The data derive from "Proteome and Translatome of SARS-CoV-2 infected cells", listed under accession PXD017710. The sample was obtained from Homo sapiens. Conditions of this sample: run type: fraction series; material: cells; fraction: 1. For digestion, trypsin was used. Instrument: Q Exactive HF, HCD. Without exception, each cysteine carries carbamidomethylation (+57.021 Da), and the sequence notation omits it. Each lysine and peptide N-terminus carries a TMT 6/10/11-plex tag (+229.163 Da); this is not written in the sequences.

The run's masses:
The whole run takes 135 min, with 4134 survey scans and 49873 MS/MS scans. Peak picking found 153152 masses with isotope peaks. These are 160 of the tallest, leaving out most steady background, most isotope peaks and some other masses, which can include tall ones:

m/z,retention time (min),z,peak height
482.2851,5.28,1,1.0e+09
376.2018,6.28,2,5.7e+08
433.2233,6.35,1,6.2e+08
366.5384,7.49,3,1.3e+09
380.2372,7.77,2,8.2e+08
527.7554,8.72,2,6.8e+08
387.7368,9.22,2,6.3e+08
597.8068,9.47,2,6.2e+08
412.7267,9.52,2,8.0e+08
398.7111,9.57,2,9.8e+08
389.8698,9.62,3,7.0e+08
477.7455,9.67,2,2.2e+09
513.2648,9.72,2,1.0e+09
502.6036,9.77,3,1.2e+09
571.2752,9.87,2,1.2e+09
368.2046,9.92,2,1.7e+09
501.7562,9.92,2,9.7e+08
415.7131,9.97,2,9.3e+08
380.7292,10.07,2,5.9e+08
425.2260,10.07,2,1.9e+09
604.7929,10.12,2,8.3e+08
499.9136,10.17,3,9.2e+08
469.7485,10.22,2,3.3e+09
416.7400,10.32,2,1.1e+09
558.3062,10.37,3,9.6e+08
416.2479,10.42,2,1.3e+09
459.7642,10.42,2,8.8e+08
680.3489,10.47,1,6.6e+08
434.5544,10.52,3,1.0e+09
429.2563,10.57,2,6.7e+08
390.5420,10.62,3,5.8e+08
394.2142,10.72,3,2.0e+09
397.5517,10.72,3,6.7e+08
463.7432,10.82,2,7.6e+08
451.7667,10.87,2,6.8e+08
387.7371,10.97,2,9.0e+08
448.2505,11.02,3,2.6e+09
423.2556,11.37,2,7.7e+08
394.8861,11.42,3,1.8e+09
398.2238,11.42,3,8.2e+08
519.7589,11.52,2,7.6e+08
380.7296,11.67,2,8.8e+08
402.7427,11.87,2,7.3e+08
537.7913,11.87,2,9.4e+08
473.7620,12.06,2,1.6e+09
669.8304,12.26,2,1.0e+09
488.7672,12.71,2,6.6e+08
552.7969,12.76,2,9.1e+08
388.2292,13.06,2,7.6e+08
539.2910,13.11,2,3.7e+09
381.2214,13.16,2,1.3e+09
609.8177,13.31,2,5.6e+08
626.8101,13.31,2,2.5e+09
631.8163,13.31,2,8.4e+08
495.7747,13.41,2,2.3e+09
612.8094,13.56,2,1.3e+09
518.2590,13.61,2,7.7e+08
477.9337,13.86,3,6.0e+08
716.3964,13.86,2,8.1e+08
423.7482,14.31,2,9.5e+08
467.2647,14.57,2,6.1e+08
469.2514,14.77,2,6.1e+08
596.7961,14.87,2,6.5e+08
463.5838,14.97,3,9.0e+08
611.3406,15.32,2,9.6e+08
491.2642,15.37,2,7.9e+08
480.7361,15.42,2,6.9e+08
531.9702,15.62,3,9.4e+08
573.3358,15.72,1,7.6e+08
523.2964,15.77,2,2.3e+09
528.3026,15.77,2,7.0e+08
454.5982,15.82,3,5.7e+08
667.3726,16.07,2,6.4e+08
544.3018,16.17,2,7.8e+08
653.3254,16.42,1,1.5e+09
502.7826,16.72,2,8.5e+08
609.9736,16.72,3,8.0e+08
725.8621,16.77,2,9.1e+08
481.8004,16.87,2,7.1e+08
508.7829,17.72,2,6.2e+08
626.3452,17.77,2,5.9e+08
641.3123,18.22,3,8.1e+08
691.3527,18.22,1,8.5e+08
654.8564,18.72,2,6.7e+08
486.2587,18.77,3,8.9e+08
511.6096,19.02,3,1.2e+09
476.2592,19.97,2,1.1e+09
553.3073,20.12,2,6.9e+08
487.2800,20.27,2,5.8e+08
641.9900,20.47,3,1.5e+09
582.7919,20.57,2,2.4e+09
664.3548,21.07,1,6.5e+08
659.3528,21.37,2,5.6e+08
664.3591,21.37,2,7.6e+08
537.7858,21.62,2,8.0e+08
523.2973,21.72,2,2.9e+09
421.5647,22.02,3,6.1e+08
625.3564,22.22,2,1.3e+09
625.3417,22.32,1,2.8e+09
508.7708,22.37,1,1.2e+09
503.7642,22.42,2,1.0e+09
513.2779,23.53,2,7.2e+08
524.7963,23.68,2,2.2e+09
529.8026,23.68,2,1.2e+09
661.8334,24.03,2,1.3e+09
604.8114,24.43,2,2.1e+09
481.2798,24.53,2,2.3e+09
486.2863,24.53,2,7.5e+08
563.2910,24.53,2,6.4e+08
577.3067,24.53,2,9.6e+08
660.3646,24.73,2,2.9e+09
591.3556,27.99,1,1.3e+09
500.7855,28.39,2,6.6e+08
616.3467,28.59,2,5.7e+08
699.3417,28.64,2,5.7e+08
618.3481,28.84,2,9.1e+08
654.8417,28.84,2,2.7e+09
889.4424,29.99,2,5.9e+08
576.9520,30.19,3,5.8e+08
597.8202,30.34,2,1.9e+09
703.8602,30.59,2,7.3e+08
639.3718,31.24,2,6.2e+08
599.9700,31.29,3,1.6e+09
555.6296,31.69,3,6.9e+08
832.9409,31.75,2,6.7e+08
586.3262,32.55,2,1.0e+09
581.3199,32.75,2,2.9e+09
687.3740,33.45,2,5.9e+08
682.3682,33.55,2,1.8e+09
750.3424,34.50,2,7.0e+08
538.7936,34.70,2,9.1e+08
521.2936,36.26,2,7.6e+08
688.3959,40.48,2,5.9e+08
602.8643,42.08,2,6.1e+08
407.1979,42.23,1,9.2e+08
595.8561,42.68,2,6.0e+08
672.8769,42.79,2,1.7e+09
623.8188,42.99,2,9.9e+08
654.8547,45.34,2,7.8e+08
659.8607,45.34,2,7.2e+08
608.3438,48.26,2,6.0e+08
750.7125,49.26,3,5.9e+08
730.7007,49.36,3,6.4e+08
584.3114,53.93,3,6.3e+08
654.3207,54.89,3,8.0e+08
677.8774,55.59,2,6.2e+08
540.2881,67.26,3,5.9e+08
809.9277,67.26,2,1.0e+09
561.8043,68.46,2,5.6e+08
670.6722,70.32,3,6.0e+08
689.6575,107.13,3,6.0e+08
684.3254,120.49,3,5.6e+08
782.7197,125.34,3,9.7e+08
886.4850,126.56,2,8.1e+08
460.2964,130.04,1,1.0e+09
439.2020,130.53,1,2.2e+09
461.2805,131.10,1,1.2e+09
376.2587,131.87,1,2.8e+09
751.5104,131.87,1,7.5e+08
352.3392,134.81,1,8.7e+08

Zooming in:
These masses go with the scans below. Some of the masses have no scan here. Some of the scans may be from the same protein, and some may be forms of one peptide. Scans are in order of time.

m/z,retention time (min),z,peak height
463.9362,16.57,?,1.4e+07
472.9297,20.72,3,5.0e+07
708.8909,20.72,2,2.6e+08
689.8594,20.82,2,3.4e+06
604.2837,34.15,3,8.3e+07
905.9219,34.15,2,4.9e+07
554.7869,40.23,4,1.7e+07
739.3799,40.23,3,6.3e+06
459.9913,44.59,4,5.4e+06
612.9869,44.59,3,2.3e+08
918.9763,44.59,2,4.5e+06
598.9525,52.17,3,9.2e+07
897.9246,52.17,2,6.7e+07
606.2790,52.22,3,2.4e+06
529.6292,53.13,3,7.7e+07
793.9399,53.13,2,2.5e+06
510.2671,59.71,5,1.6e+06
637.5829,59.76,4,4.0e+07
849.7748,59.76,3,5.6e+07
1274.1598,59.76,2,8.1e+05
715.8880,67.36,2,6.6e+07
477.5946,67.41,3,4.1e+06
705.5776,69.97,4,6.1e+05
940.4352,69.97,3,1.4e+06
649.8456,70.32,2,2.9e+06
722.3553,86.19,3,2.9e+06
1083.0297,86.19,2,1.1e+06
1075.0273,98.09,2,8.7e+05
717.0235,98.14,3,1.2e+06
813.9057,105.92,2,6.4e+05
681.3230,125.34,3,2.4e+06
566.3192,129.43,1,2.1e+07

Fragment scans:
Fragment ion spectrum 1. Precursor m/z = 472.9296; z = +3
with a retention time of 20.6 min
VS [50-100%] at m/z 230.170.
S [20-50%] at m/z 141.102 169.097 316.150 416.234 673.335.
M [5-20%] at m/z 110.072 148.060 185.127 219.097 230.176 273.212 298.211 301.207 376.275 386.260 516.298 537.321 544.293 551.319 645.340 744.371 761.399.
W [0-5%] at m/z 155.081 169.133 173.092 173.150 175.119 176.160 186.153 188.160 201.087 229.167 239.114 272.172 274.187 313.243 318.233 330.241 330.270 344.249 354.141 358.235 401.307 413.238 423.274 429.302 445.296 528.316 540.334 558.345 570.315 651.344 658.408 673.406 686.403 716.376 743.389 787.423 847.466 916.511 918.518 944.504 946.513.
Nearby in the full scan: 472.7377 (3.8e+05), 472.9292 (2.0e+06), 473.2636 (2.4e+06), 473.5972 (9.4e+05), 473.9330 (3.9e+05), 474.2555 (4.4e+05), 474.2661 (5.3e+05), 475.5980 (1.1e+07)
Best match: ADGAEAKPAE
ID confidence: almost certain
Peak assignments: {"148.060": "y(1)", "201.087": "y(2)-18", "219.097": "y(2)", "230.170": "intact tag", "273.212": "a(1)", "301.207": "b(1)", "316.150": "y(3)", "416.234": "b(2)", "516.298": "a(4)", "540.334": "int EAK-18", "544.293": "b(4)", "551.319": "b(7)^2+", "558.345": "int EAK", "645.340": "a(5)", "673.335": "b(5)", "673.406": "y(4)", "716.376": "a(6)", "744.371": "b(6)"}

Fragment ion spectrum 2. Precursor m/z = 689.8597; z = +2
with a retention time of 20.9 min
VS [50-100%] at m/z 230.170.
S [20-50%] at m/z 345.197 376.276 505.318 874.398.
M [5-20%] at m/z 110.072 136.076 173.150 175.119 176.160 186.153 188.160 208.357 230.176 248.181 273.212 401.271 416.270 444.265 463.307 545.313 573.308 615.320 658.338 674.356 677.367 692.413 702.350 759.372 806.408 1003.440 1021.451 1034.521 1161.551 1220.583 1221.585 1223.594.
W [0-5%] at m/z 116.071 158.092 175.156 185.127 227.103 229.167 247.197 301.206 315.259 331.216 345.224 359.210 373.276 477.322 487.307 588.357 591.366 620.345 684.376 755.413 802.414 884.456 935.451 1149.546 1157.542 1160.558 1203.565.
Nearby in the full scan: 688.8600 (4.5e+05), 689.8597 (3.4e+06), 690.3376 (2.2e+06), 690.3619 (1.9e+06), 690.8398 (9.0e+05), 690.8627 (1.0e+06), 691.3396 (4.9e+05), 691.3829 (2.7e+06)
Best match: DVEEGDEK
ID confidence: almost certain
Peak assignments: {"230.170": "intact tag", "345.197": "b(1)", "376.276": "y(1)", "416.270": "a(2)", "444.265": "b(2)", "487.307": "y(2)-18", "505.318": "y(2)", "545.313": "a(3)", "573.308": "b(3)", "620.345": "y(3)", "674.356": "a(4)", "677.367": "y(4)", "702.350": "b(4)", "759.372": "b(5)", "806.408": "y(5)", "874.398": "b(6)", "935.451": "y(6)", "1003.440": "b(7)", "1034.521": "y(7)"}

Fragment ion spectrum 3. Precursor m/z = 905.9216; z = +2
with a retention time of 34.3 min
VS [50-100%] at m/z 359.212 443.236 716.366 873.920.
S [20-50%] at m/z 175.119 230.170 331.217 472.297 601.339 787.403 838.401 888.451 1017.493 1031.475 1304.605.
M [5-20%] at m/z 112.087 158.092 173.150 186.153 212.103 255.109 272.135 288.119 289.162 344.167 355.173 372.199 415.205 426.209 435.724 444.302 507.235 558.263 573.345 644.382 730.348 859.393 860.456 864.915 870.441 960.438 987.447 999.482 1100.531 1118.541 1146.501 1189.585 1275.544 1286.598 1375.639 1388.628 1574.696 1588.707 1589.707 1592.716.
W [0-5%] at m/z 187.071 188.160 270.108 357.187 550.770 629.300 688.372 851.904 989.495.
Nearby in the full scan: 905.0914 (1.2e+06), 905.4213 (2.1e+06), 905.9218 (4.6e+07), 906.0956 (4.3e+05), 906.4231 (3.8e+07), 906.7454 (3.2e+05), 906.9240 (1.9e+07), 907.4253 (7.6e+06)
Best match: ELEDATETADAM[Oxidation]NR
ID confidence: almost certain
Peak assignments: {"112.087": "immonium R-17", "158.092": "y(1)-17", "175.119": "y(1)", "187.071": "int DA", "230.170": "intact tag", "270.108": "int DAT-18", "272.135": "y(2)-17", "288.119": "int DAT", "289.162": "y(2)", "331.217": "a(1)", "359.212": "b(1)", "372.199": "y(3)-64", "443.236": "y(4)-64", "444.302": "a(2)", "472.297": "b(2)", "507.235": "y(4)", "558.263": "y(5)-64", "573.345": "a(3)", "601.339": "b(3)", "629.300": "y(6)-64", "688.372": "a(4)", "716.366": "b(4)", "730.348": "y(7)-64", "787.403": "b(5)", "859.393": "y(8)-64", "860.456": "a(6)", "870.441": "b(6)-18", "873.920": "p-64^2+", "888.451": "b(6)", "960.438": "y(9)-64", "989.495": "a(7)", "999.482": "b(7)-18", "1017.493": "b(7)", "1031.475": "y(10)-64", "1100.531": "b(8)-18", "1118.541": "b(8)", "1146.501": "y(11)-64", "1189.585": "b(9)", "1275.544": "y(12)-64", "1286.598": "b(10)-18", "1304.605": "b(10)", "1375.639": "b(11)", "1388.628": "y(13)-64"}

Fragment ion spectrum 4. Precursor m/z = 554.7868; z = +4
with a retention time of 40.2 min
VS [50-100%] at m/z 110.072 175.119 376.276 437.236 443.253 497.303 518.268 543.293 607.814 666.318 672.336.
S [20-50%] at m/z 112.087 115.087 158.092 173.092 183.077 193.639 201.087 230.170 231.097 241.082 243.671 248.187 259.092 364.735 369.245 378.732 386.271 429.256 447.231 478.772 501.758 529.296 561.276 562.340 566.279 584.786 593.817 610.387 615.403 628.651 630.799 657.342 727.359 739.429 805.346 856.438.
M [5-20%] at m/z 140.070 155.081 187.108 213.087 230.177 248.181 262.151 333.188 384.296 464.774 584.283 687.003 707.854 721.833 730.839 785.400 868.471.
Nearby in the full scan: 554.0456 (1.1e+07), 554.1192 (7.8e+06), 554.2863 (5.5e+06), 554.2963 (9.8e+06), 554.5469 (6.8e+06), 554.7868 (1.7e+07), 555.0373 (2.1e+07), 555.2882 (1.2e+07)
Best match: RQLEEAEEEAQRANASR
ID confidence: almost certain
Peak assignments: {"112.087": "immonium R-17", "158.092": "y(1)-17", "173.092": "int EA-28", "175.119": "y(1)", "183.077": "int EA-18", "193.639": "b(1)^2+", "201.087": "int EA", "230.170": "intact tag", "231.097": "int EE-28", "241.082": "int EE-18", "259.092": "int EE", "262.151": "y(2)", "333.188": "y(3)", "378.732": "b(4)^2+", "386.271": "b(1)", "437.236": "y(8)^2+", "443.253": "b(5)^2+", "447.231": "y(4)", "478.772": "b(6)^2+", "497.303": "b(2)-17", "501.758": "y(9)^2+", "518.268": "y(5)", "543.293": "b(7)^2+", "566.279": "y(10)^2+", "607.814": "b(8)^2+", "610.387": "b(3)-17", "628.651": "b(14)^3+", "630.799": "y(11)^2+", "657.342": "y(6)-17", "666.318": "y(12)^2+", "672.336": "b(9)^2+", "707.854": "b(10)^2+", "721.833": "y(13)-18^2+", "730.839": "y(13)^2+", "739.429": "b(4)-17", "785.400": "y(7)-17", "856.438": "y(8)-17", "868.471": "b(5)-17"}

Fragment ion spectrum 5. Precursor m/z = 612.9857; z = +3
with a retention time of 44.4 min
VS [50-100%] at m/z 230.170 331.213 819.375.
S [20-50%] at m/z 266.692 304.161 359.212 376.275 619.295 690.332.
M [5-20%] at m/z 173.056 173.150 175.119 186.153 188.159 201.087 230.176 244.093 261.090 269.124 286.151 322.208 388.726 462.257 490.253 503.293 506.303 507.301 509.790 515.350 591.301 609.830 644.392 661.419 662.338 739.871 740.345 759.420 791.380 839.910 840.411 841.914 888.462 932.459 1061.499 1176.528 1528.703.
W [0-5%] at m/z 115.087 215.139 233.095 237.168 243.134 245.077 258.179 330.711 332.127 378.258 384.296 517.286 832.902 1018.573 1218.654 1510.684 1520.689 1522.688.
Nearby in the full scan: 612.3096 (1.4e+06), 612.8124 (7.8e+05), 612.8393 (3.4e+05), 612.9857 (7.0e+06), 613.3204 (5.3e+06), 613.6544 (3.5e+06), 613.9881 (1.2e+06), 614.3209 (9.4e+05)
Best match: EMEAELEDERK
ID confidence: almost certain
Peak assignments: {"201.087": "int EA", "215.139": "int EL-28", "230.170": "intact tag", "233.095": "int ME-28", "243.134": "int EL", "245.077": "int ED", "258.179": "y(2)-17^2+", "261.090": "int ME", "266.692": "y(2)^2+", "286.151": "int ER", "322.208": "y(3)-18^2+", "331.213": "y(3)^2+", "332.127": "int MEA", "359.212": "b(1)", "376.275": "y(1)", "388.726": "y(4)^2+", "462.257": "a(2)", "490.253": "b(2)", "509.790": "y(6)^2+", "515.350": "y(2)-17", "591.301": "a(3)", "609.830": "y(8)^2+", "619.295": "b(3)", "644.392": "y(3)-17", "661.419": "y(3)", "662.338": "a(4)", "690.332": "b(4)", "739.871": "y(10)^2+", "759.420": "y(4)-17", "791.380": "a(5)", "819.375": "b(5)", "888.462": "y(5)-17", "932.459": "b(6)", "1018.573": "y(6)", "1061.499": "b(7)", "1176.528": "b(8)", "1218.654": "y(8)"}

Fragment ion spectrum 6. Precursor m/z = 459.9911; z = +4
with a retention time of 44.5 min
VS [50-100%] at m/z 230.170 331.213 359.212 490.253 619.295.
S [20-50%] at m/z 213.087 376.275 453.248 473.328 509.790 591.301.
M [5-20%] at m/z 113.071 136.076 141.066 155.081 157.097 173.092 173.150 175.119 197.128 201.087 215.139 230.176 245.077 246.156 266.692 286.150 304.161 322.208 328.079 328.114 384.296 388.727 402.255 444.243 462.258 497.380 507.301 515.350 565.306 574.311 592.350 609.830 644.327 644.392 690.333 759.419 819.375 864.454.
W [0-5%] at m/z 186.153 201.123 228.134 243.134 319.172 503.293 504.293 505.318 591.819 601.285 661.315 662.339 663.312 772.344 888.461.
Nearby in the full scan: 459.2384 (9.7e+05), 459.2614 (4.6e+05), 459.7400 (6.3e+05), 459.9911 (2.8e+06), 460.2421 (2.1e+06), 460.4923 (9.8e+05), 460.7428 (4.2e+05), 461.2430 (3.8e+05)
The same neutral mass as scan 5, at another charge and at about the same time. Shared peaks include that scan's b(4), b(5), y(1), y(2)^2+, y(3)^2+, y(4)^2+, y(6)^2+ and y(8)^2+.
Best match: EMEAELEDERK
ID confidence: almost certain
Peak assignments: {"173.092": "int EA-28", "201.087": "int EA", "215.139": "int EL-28", "230.170": "intact tag", "243.134": "int EL", "245.077": "int ED", "266.692": "y(2)^2+", "286.150": "int ER", "322.208": "y(3)-18^2+", "331.213": "y(3)^2+", "359.212": "b(1)", "376.275": "y(1)", "388.727": "y(4)^2+", "444.243": "y(5)-18^2+", "453.248": "y(5)^2+", "462.258": "a(2)", "490.253": "b(2)", "509.790": "y(6)^2+", "515.350": "y(2)-17", "565.306": "y(7)-18^2+", "574.311": "y(7)^2+", "591.301": "a(3)", "601.285": "b(3)-18", "609.830": "y(8)^2+", "619.295": "b(3)", "644.392": "y(3)-17", "662.339": "a(4)", "690.333": "b(4)", "759.419": "y(4)-17", "819.375": "b(5)", "888.461": "y(5)-17"}

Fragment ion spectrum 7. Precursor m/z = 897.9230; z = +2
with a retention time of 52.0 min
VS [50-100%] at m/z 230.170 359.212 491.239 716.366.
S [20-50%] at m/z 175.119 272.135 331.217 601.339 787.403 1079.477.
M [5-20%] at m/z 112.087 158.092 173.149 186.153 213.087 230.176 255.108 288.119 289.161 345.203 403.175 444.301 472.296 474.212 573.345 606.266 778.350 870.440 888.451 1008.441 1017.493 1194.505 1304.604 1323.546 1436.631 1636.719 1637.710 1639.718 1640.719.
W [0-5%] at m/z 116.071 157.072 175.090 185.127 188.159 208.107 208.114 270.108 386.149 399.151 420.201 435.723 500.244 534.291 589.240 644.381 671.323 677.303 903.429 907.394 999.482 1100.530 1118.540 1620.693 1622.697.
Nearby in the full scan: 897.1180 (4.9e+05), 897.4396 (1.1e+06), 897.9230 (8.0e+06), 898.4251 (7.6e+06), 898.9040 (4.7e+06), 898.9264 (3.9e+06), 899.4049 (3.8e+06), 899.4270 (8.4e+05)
Compared with scan 3, the neutral mass is about 16.00 Da lighter. Recurring here: scan 3's b(4), b(5), b(6), b(7), b(8), b(10), y(1) and y(2). Shifted by that mass: that scan's y(4) to 491.239.
Best match: ELEDATETADAMNR
ID confidence: almost certain
Peak assignments: {"112.087": "immonium R-17", "158.092": "y(1)-17", "175.119": "y(1)", "230.170": "intact tag", "270.108": "int DAT-18", "272.135": "y(2)-17", "288.119": "int DAT", "289.161": "y(2)", "331.217": "a(1)", "359.212": "b(1)", "403.175": "y(3)-17", "420.201": "y(3)", "444.301": "a(2)", "472.296": "b(2)", "474.212": "y(4)-17", "491.239": "y(4)", "573.345": "a(3)", "589.240": "y(5)-17", "601.339": "b(3)", "606.266": "y(5)", "677.303": "y(6)", "716.366": "b(4)", "778.350": "y(7)", "787.403": "b(5)", "870.440": "b(6)-18", "888.451": "b(6)", "907.394": "y(8)", "999.482": "b(7)-18", "1008.441": "y(9)", "1017.493": "b(7)", "1079.477": "y(10)", "1100.530": "b(8)-18", "1118.540": "b(8)", "1194.505": "y(11)", "1304.604": "b(10)", "1323.546": "y(12)", "1436.631": "y(13)"}

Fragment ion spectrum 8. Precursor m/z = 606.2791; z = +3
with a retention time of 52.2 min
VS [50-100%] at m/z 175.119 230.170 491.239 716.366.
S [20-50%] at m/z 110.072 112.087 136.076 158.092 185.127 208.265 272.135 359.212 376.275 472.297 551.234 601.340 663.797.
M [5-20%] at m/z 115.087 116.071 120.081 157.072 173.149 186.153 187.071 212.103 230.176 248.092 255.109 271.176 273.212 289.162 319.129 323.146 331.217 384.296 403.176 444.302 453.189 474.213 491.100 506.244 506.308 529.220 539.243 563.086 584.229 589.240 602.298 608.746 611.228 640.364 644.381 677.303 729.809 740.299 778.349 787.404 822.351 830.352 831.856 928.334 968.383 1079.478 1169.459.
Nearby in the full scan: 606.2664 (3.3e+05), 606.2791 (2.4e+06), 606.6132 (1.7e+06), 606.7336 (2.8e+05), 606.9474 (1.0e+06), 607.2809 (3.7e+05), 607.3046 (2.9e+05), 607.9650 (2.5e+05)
Relative to scan 7, the neutral mass is about 21.98 Da heavier. The peaks in common include scan 7's b(3), b(4), b(5), y(1), y(2), y(4), y(6) and y(7).
Best match: ELEDATETADAMNR with a sodium ion in place of a proton (+21.982 Da) (unlocalised)
ID confidence: highly likely
Peak assignments: {"112.087": "immonium R-17", "158.092": "y(1)-17", "175.119": "y(1)", "187.071": "int DA", "230.170": "intact tag", "272.135": "y(2)-17", "289.162": "y(2)", "331.217": "a(1)", "359.212": "b(1)", "403.176": "y(3)-17", "444.302": "a(2)", "472.297": "b(2)", "474.213": "y(4)-17", "491.239": "y(4)", "551.234": "y(10)^2+", "589.240": "y(5)-17", "601.340": "b(3)", "608.746": "y(11)^2+", "677.303": "y(6)", "716.366": "b(4)", "729.809": "y(13)^2+", "778.349": "y(7)", "787.404": "b(5)"}

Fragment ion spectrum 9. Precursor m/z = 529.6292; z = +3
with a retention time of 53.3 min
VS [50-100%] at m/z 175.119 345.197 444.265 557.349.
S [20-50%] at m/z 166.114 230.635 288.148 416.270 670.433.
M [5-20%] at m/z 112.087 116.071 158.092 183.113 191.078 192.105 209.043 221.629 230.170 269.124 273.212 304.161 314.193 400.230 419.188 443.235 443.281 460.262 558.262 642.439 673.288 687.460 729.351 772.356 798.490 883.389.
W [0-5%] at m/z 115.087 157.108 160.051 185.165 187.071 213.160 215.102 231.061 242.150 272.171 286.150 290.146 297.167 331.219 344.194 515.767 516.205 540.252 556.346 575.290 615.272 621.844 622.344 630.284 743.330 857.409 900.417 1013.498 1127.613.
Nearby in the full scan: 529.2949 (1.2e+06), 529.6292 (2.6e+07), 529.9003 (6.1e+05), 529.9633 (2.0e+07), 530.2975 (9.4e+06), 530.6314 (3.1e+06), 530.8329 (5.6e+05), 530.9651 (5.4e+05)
Best match: DVLLQVDDERR
ID confidence: almost certain
Peak assignments: {"112.087": "immonium R-17", "157.108": "y(1)-18", "158.092": "y(1)-17", "166.114": "y(2)^2+", "175.119": "y(1)", "185.165": "int VL-28", "213.160": "int VL", "215.102": "int VD", "221.629": "y(3)-18^2+", "230.170": "intact tag", "230.635": "y(3)^2+", "231.061": "int DD", "242.150": "int LQ", "286.150": "int ER", "288.148": "y(4)^2+", "314.193": "y(2)-17", "331.219": "y(2)", "345.197": "b(1)", "416.270": "a(2)", "443.235": "y(3)-17", "444.265": "b(2)", "460.262": "y(3)", "515.767": "y(8)^2+", "516.205": "int DDER", "557.349": "b(3)", "558.262": "y(4)-17", "575.290": "y(4)", "621.844": "y(10)^2+", "622.344": "y(10)^2+ 13C", "642.439": "a(4)", "670.433": "b(4)", "673.288": "y(5)-17", "772.356": "y(6)-17", "798.490": "b(5)", "900.417": "y(7)-17", "1013.498": "y(8)-17", "1127.613": "b(8)"}

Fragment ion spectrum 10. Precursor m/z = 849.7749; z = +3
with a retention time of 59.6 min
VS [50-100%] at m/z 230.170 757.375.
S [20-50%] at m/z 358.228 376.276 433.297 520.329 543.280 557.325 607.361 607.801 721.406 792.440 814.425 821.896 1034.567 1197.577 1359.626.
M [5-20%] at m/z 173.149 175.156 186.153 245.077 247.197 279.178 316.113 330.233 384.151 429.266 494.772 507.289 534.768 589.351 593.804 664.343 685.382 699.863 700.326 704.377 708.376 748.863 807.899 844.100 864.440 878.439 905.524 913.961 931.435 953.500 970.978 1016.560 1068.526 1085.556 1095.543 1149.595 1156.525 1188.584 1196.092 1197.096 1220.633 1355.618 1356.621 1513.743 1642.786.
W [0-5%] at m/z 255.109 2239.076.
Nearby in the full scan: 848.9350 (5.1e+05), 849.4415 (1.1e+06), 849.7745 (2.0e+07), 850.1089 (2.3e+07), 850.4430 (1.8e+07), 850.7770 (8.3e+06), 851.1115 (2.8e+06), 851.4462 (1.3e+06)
Best match: QAQQERDELADEIANSSGK
ID confidence: almost certain
Peak assignments: {"230.170": "intact tag", "245.077": "int DE", "316.113": "int ADE", "330.233": "a(1)", "358.228": "b(1)", "376.276": "y(1)", "429.266": "b(2)", "433.297": "y(2)", "520.329": "y(3)", "534.768": "b(7)-17^2+", "543.280": "b(7)^2+", "557.325": "b(3)", "589.351": "y(4)-18", "607.361": "y(4)", "607.801": "b(8)^2+", "664.343": "b(9)^2+", "685.382": "b(4)", "699.863": "b(10)^2+", "704.377": "y(5)-17", "721.406": "y(5)", "748.863": "b(11)-17^2+", "757.375": "b(11)^2+", "792.440": "y(6)", "814.425": "b(5)", "821.896": "b(12)^2+", "844.100": "p-17^3+", "878.439": "b(13)^2+", "905.524": "y(7)", "913.961": "b(14)^2+", "953.500": "b(6)-17", "970.978": "b(15)^2+", "1016.560": "y(8)-18", "1034.567": "y(8)", "1068.526": "b(7)-17", "1085.556": "b(7)", "1095.543": "y(18)^2+", "1149.595": "y(9)", "1197.577": "b(8)-17", "1220.633": "y(10)", "1513.743": "b(11)", "1642.786": "b(12)"}

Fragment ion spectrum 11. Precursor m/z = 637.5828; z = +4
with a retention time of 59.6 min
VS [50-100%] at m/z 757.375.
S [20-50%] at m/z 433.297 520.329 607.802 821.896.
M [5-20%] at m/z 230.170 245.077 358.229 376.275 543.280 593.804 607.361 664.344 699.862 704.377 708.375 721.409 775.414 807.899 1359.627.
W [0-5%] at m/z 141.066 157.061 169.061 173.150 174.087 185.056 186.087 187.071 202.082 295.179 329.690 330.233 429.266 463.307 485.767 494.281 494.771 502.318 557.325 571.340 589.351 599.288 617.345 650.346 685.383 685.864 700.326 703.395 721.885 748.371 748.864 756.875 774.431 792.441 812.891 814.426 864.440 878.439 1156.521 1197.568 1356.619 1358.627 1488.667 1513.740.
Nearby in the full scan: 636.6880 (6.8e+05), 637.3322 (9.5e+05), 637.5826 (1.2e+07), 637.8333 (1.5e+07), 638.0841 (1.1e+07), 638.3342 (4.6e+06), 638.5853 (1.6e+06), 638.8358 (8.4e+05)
The same neutral mass as scan 10, in a different charge state and at about the same time. Recurring here: that scan's b(12)^2+, b(13)^2+, y(1), y(2), y(3), y(4), y(5) and y(6).
Best match: QAQQERDELADEIANSSGK
ID confidence: almost certain
Peak assignments: {"174.087": "int NS-28", "186.087": "int AN", "187.071": "int AD", "202.082": "int NS", "230.170": "intact tag", "245.077": "int DE", "295.179": "y(4)-18^2+", "330.233": "a(1)", "358.229": "b(1)", "376.275": "y(1)", "429.266": "b(2)", "433.297": "y(2)", "485.767": "b(6)^2+", "502.318": "y(3)-18", "520.329": "y(3)", "543.280": "b(7)^2+", "557.325": "b(3)", "589.351": "y(4)-18", "599.288": "b(8)-17^2+", "607.361": "y(4)", "607.802": "b(8)^2+", "664.344": "b(9)^2+", "685.383": "b(4)", "699.862": "b(10)^2+", "703.395": "y(5)-18", "704.377": "y(5)-17", "721.409": "y(5)", "748.371": "b(11)-18^2+", "748.864": "b(11)-17^2+", "757.375": "b(11)^2+", "774.431": "y(6)-18", "775.414": "y(6)-17", "792.441": "y(6)", "812.891": "b(12)-18^2+", "814.426": "b(5)", "821.896": "b(12)^2+", "878.439": "b(13)^2+", "1197.568": "b(8)-17", "1513.740": "b(11)"}

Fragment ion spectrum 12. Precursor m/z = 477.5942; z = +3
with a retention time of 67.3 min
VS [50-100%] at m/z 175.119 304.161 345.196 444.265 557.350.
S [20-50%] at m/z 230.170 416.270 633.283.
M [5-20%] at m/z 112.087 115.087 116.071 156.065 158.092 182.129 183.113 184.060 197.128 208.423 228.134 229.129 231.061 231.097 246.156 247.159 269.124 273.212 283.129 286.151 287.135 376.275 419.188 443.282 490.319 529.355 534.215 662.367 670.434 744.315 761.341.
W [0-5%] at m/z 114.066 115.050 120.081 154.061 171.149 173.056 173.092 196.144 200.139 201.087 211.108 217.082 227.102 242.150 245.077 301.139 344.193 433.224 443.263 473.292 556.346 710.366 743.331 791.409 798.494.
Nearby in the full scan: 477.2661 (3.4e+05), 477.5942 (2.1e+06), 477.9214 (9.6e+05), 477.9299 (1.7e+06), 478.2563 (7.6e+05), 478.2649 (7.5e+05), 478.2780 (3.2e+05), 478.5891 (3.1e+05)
Compared with scan 9, this peptide measures about 156.11 Da lighter. Recurring here: scan 9's b(1), b(2), b(3), b(4), b(5) and y(1). Shifted by that mass: scan 9's y(3) to 304.161 (y(2) here), y(4) to 419.188 (y(3) here).
Best match: DVLLQVDDER
ID confidence: almost certain
Peak assignments: {"112.087": "immonium R-17", "158.092": "y(1)-17", "175.119": "y(1)", "200.139": "int QV-28", "217.082": "int DE-28", "228.134": "int QV", "230.170": "intact tag", "231.061": "int DD", "242.150": "int LQ", "245.077": "int DE", "286.151": "y(2)-18", "287.135": "y(2)-17", "304.161": "y(2)", "345.196": "b(1)", "416.270": "a(2)", "419.188": "y(3)", "444.265": "b(2)", "529.355": "a(3)", "534.215": "y(4)", "557.350": "b(3)", "633.283": "y(5)", "670.434": "b(4)", "743.331": "y(6)-18", "744.315": "y(6)-17", "761.341": "y(6)", "798.494": "b(5)"}

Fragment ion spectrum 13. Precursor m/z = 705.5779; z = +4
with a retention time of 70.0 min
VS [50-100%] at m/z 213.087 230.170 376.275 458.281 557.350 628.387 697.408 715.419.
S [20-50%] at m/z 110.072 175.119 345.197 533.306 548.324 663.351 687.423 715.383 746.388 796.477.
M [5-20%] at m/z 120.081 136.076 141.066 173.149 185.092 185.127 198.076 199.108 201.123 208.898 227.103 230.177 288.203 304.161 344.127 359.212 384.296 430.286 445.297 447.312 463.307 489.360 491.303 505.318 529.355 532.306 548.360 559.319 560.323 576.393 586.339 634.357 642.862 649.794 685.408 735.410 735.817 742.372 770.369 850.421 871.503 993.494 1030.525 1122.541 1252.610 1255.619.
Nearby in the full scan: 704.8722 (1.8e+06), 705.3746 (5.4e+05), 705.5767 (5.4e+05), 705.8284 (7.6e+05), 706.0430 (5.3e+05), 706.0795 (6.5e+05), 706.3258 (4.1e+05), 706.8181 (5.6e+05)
Best match: DLVASVPDMQGDGEDNHM[Oxidation]DGDK
ID confidence: about even
Also possible: DLVASVPDM[Oxidation]QGDGEDNHMDGDK (less likely)
Too few site-determining ions to place the modification firmly.
Peak assignments (top candidate): {"110.072": "immonium H", "185.092": "int PD-28", "213.087": "int PD", "230.170": "intact tag", "344.127": "int PDM", "345.197": "b(1)", "376.275": "y(1)", "430.286": "a(2)", "458.281": "b(2)", "491.303": "y(2)", "529.355": "a(3)", "548.324": "y(3)", "557.350": "b(3)", "628.387": "b(4)", "663.351": "y(4)", "687.423": "a(5)", "697.408": "b(5)-18", "715.419": "b(5)", "746.388": "y(5)-64", "796.477": "b(6)-18"}

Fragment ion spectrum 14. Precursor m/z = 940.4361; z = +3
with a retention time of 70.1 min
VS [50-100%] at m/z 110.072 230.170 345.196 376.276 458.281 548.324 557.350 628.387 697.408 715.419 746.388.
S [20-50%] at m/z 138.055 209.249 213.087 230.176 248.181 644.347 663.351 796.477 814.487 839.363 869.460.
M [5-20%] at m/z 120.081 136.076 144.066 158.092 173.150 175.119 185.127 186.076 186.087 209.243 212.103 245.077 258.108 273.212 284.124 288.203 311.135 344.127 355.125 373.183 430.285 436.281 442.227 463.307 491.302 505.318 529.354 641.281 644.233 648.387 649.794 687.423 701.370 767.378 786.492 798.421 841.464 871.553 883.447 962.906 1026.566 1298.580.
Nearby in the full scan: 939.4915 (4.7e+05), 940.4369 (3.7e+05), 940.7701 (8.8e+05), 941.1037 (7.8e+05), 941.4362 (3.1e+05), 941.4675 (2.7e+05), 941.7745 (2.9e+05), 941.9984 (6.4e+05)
Best match: DLVASVPDMQGDGEDNHM[Oxidation]DGDK
ID confidence: about even
Also possible: DLVASVPDM[Oxidation]QGDGEDNHMDGDK (about even)
Too few site-determining ions to place the modification firmly.
Peak assignments (top candidate): {"110.072": "immonium H", "158.092": "int QG-28", "186.087": "int QG", "213.087": "int PD", "230.170": "intact tag", "245.077": "int ED", "344.127": "int PDM", "345.196": "b(1)", "376.276": "y(1)", "430.285": "a(2)", "458.281": "b(2)", "491.302": "y(2)", "529.354": "a(3)", "548.324": "y(3)", "557.350": "b(3)", "628.387": "b(4)", "644.233": "int PDMQGD", "663.351": "y(4)", "687.423": "a(5)", "697.408": "b(5)-18", "715.419": "b(5)", "746.388": "y(5)-64", "786.492": "a(6)", "796.477": "b(6)-18", "814.487": "b(6)", "883.447": "y(6)-64", "1026.566": "b(8)", "1298.580": "y(10)-64"}

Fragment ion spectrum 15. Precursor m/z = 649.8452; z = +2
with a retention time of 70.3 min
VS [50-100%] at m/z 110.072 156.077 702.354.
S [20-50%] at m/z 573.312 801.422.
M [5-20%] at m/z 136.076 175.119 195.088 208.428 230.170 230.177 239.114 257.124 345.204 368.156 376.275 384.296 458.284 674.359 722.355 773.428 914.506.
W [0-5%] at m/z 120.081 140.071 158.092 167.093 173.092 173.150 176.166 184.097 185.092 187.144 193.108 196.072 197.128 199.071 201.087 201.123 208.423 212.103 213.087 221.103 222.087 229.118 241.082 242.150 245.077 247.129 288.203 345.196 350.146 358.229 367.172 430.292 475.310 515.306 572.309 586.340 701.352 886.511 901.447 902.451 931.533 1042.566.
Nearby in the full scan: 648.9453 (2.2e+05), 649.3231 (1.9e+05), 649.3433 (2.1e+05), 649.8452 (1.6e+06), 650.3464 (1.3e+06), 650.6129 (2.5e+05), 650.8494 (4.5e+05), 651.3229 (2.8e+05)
Best match: DLDEVLQTH
ID confidence: almost certain
Peak assignments: {"110.072": "immonium H", "156.077": "y(1)", "201.123": "int LD-28", "229.118": "int LD", "230.170": "intact tag", "239.114": "y(2)-18", "242.150": "int LQ", "245.077": "int DE", "257.124": "y(2)", "345.196": "b(1)", "367.172": "y(3)-18", "368.156": "y(3)-17", "430.292": "a(2)", "458.284": "b(2)", "573.312": "b(3)", "674.359": "a(4)", "702.354": "b(4)", "773.428": "a(5)", "801.422": "b(5)", "886.511": "a(6)", "914.506": "b(6)", "1042.566": "b(7)"}

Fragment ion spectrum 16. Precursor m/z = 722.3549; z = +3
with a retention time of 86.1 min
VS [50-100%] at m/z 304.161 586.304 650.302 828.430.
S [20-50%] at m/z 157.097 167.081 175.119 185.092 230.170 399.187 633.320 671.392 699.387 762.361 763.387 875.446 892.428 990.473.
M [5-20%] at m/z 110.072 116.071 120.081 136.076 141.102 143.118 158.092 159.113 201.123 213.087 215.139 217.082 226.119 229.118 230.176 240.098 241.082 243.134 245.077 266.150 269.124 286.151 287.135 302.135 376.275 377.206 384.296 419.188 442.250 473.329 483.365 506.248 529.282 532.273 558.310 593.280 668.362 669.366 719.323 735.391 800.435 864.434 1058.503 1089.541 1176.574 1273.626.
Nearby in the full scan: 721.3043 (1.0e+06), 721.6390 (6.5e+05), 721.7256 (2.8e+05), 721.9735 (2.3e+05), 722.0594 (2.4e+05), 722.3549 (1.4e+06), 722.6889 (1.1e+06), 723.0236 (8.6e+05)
Best match: M[Oxidation]ESGIEPSVDLETLDER
ID confidence: almost certain
Peak assignments: {"157.097": "int PS-28", "158.092": "y(1)-17", "167.081": "int PS-18", "175.119": "y(1)", "185.092": "int PS", "201.123": "int DL-28", "215.139": "int TL", "217.082": "int ES", "229.118": "int DL", "230.170": "intact tag", "243.134": "int IE", "245.077": "int DE", "286.151": "y(2)-18", "287.135": "y(2)-17", "302.135": "int SVD", "304.161": "y(2)", "377.206": "b(1)", "399.187": "int PSVD", "419.188": "y(3)", "442.250": "b(2)-64", "506.248": "b(2)", "529.282": "b(3)-64", "532.273": "y(4)", "586.304": "b(4)-64", "593.280": "b(3)", "633.320": "y(5)", "650.302": "b(4)", "699.387": "b(5)-64", "735.391": "a(5)", "762.361": "y(6)", "763.387": "b(5)", "828.430": "b(6)-64", "864.434": "a(6)", "875.446": "y(7)", "892.428": "b(6)", "990.473": "y(8)", "1058.503": "b(8)-18", "1089.541": "y(9)", "1176.574": "y(10)", "1273.626": "y(11)"}

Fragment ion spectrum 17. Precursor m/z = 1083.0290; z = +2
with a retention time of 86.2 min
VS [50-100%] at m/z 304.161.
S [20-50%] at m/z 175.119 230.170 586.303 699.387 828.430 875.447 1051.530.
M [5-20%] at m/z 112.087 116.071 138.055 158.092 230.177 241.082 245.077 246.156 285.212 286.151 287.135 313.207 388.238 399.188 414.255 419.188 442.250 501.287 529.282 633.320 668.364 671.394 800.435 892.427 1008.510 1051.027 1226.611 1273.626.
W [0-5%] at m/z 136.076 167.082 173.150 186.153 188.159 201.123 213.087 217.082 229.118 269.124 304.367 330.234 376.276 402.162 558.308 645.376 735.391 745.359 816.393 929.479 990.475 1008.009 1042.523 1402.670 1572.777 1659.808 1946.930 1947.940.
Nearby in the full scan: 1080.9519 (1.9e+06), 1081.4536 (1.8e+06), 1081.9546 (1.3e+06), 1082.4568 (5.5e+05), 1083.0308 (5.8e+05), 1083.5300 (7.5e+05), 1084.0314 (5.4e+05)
Same neutral mass as scan 16, at another charge and at about the same time. Recurring here: scan 16's b(6), y(1), y(2), y(3), y(5), y(7), y(8) and y(11).
Best match: M[Oxidation]ESGIEPSVDLETLDER
ID confidence: almost certain
Peak assignments: {"112.087": "immonium R-17", "158.092": "y(1)-17", "175.119": "y(1)", "230.170": "intact tag", "286.151": "y(2)-18", "287.135": "y(2)-17", "304.161": "y(2)", "399.188": "int PSVD", "402.162": "y(3)-17", "419.188": "y(3)", "442.250": "b(2)-64", "529.282": "b(3)-64", "586.303": "b(4)-64", "633.320": "y(5)", "699.387": "b(5)-64", "828.430": "b(6)-64", "875.447": "y(7)", "892.427": "b(6)", "990.475": "y(8)", "1051.027": "p-64^2+", "1226.611": "b(10)-64", "1273.626": "y(11)", "1402.670": "y(12)", "1572.777": "y(14)", "1659.808": "y(15)"}

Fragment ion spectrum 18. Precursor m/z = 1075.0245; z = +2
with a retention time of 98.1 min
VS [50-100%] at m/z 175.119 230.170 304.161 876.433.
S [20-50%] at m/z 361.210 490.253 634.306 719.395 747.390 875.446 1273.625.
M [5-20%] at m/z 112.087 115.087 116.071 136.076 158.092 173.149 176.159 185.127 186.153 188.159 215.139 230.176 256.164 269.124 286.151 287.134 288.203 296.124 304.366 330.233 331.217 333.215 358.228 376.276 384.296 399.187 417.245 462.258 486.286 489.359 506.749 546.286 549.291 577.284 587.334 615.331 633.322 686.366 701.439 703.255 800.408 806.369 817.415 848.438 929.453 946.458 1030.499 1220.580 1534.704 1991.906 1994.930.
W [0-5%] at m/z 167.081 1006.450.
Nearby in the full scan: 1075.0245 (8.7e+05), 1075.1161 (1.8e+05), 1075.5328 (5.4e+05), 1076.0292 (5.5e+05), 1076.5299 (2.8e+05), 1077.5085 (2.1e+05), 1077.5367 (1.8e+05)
Compared with scan 16, this peptide measures about 16.01 Da lighter. Recurring here: scan 16's y(1), y(2), y(5), y(7) and y(11). Moved by the same mass: that scan's b(3) to 577.284, b(4) to 634.306, b(5) to 747.390, b(6) to 876.433.
Best match: MESGIEPSVDLETLDER
ID confidence: highly likely
Peak assignments: {"112.087": "immonium R-17", "158.092": "y(1)-17", "175.119": "y(1)", "215.139": "int TL", "230.170": "intact tag", "286.151": "y(2)-18", "287.134": "y(2)-17", "304.161": "y(2)", "333.215": "a(1)", "361.210": "b(1)", "399.187": "int PSVD", "462.258": "a(2)", "490.253": "b(2)", "549.291": "a(3)", "577.284": "b(3)", "633.322": "y(5)", "634.306": "b(4)", "719.395": "a(5)", "747.390": "b(5)", "848.438": "a(6)", "875.446": "y(7)", "876.433": "b(6)", "1273.625": "y(11)"}

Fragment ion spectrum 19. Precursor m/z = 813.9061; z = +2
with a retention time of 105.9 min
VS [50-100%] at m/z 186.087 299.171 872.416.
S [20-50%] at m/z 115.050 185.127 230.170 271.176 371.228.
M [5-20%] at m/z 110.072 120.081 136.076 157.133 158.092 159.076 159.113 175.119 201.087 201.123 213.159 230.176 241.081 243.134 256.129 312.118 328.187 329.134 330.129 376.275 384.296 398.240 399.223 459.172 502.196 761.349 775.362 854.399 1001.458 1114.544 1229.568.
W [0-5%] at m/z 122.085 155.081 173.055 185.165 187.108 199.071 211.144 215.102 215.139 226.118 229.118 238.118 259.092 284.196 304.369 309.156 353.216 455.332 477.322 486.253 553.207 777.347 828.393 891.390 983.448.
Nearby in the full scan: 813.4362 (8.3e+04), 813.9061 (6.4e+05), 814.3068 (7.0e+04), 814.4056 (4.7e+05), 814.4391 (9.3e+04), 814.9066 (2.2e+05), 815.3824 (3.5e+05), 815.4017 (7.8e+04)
Best match: no confident match

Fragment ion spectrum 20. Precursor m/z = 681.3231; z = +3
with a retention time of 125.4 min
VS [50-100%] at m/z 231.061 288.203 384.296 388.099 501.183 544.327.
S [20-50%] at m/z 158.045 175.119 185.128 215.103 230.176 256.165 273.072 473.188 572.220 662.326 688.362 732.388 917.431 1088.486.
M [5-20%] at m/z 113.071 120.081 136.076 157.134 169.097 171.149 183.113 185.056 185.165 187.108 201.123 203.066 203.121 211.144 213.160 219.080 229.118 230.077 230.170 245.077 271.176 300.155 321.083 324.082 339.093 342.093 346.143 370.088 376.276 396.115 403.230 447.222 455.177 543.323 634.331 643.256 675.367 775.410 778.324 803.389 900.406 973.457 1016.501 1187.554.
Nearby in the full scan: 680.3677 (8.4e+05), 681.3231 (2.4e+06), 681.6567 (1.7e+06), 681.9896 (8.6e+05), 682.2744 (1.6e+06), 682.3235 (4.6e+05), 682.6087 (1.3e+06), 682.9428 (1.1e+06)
Best match: not identified

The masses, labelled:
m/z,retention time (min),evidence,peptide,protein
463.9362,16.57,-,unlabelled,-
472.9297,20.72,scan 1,ADGAEAKPAE,MYH9
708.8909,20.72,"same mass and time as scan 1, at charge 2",ADGAEAKPAE,MYH9
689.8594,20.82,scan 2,DVEEGDEK,SBDS
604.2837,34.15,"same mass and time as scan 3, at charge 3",ELEDATETADAM[Oxidation]NR,MYH9
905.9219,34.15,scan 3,ELEDATETADAM[Oxidation]NR,MYH9
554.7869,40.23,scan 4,RQLEEAEEEAQRANASR,MYH9
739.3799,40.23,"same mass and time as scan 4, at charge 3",RQLEEAEEEAQRANASR,MYH9
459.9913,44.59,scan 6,EMEAELEDERK,MYH9
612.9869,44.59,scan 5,EMEAELEDERK,MYH9
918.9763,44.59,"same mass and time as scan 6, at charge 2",EMEAELEDERK,MYH9
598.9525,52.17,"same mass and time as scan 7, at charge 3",ELEDATETADAMNR,MYH9
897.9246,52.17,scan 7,ELEDATETADAMNR,MYH9
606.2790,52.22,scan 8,ELEDATETADAMNR + a sodium ion in place of a proton (+21.982 Da) (site open),MYH9
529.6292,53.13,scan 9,DVLLQVDDERR,MYH9
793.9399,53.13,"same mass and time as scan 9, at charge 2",DVLLQVDDERR,MYH9
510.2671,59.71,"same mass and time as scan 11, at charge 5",QAQQERDELADEIANSSGK,MYH9
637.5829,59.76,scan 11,QAQQERDELADEIANSSGK,MYH9
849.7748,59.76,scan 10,QAQQERDELADEIANSSGK,MYH9
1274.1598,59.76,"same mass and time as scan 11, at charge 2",QAQQERDELADEIANSSGK,MYH9
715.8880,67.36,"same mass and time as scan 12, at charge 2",DVLLQVDDER,MYH9
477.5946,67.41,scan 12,DVLLQVDDER,MYH9
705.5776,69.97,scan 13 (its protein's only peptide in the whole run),DLVASVPDMQGDGEDNHM[Oxidation]DGDK (site uncertain),DRAP1 (rests on one peptide)
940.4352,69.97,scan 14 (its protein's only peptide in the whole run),DLVASVPDMQGDGEDNHM[Oxidation]DGDK (site uncertain),DRAP1 (rests on one peptide)
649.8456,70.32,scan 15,DLDEVLQTH,SBDS
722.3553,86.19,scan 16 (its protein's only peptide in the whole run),M[Oxidation]ESGIEPSVDLETLDER,GID8 (rests on one peptide)
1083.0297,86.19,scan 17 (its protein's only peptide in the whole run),M[Oxidation]ESGIEPSVDLETLDER,GID8 (rests on one peptide)
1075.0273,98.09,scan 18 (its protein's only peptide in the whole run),MESGIEPSVDLETLDER,GID8 (rests on one peptide)
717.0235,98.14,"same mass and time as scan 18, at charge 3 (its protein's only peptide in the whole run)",MESGIEPSVDLETLDER,GID8 (rests on one peptide)
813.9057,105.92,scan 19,unlabelled,-
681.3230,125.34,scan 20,unlabelled,-
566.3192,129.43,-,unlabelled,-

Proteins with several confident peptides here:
- Scans 1, 3, 4, 5, 6, 7, 8, 9, 10, 11 and 12: 7 peptides of Myosin-9 (MYH9, P35579). These scans cover residues 1593-1603, 1698-1716, 1846-1856, 1877-1893, 1899-1912 and 1951-1960 of its 1960 residues.
- Scans 2 and 15: 2 peptides of Ribosome maturation protein SBDS (SBDS, Q9Y3A5). These scans cover residues 46-54 and 241-248 of its 250 residues.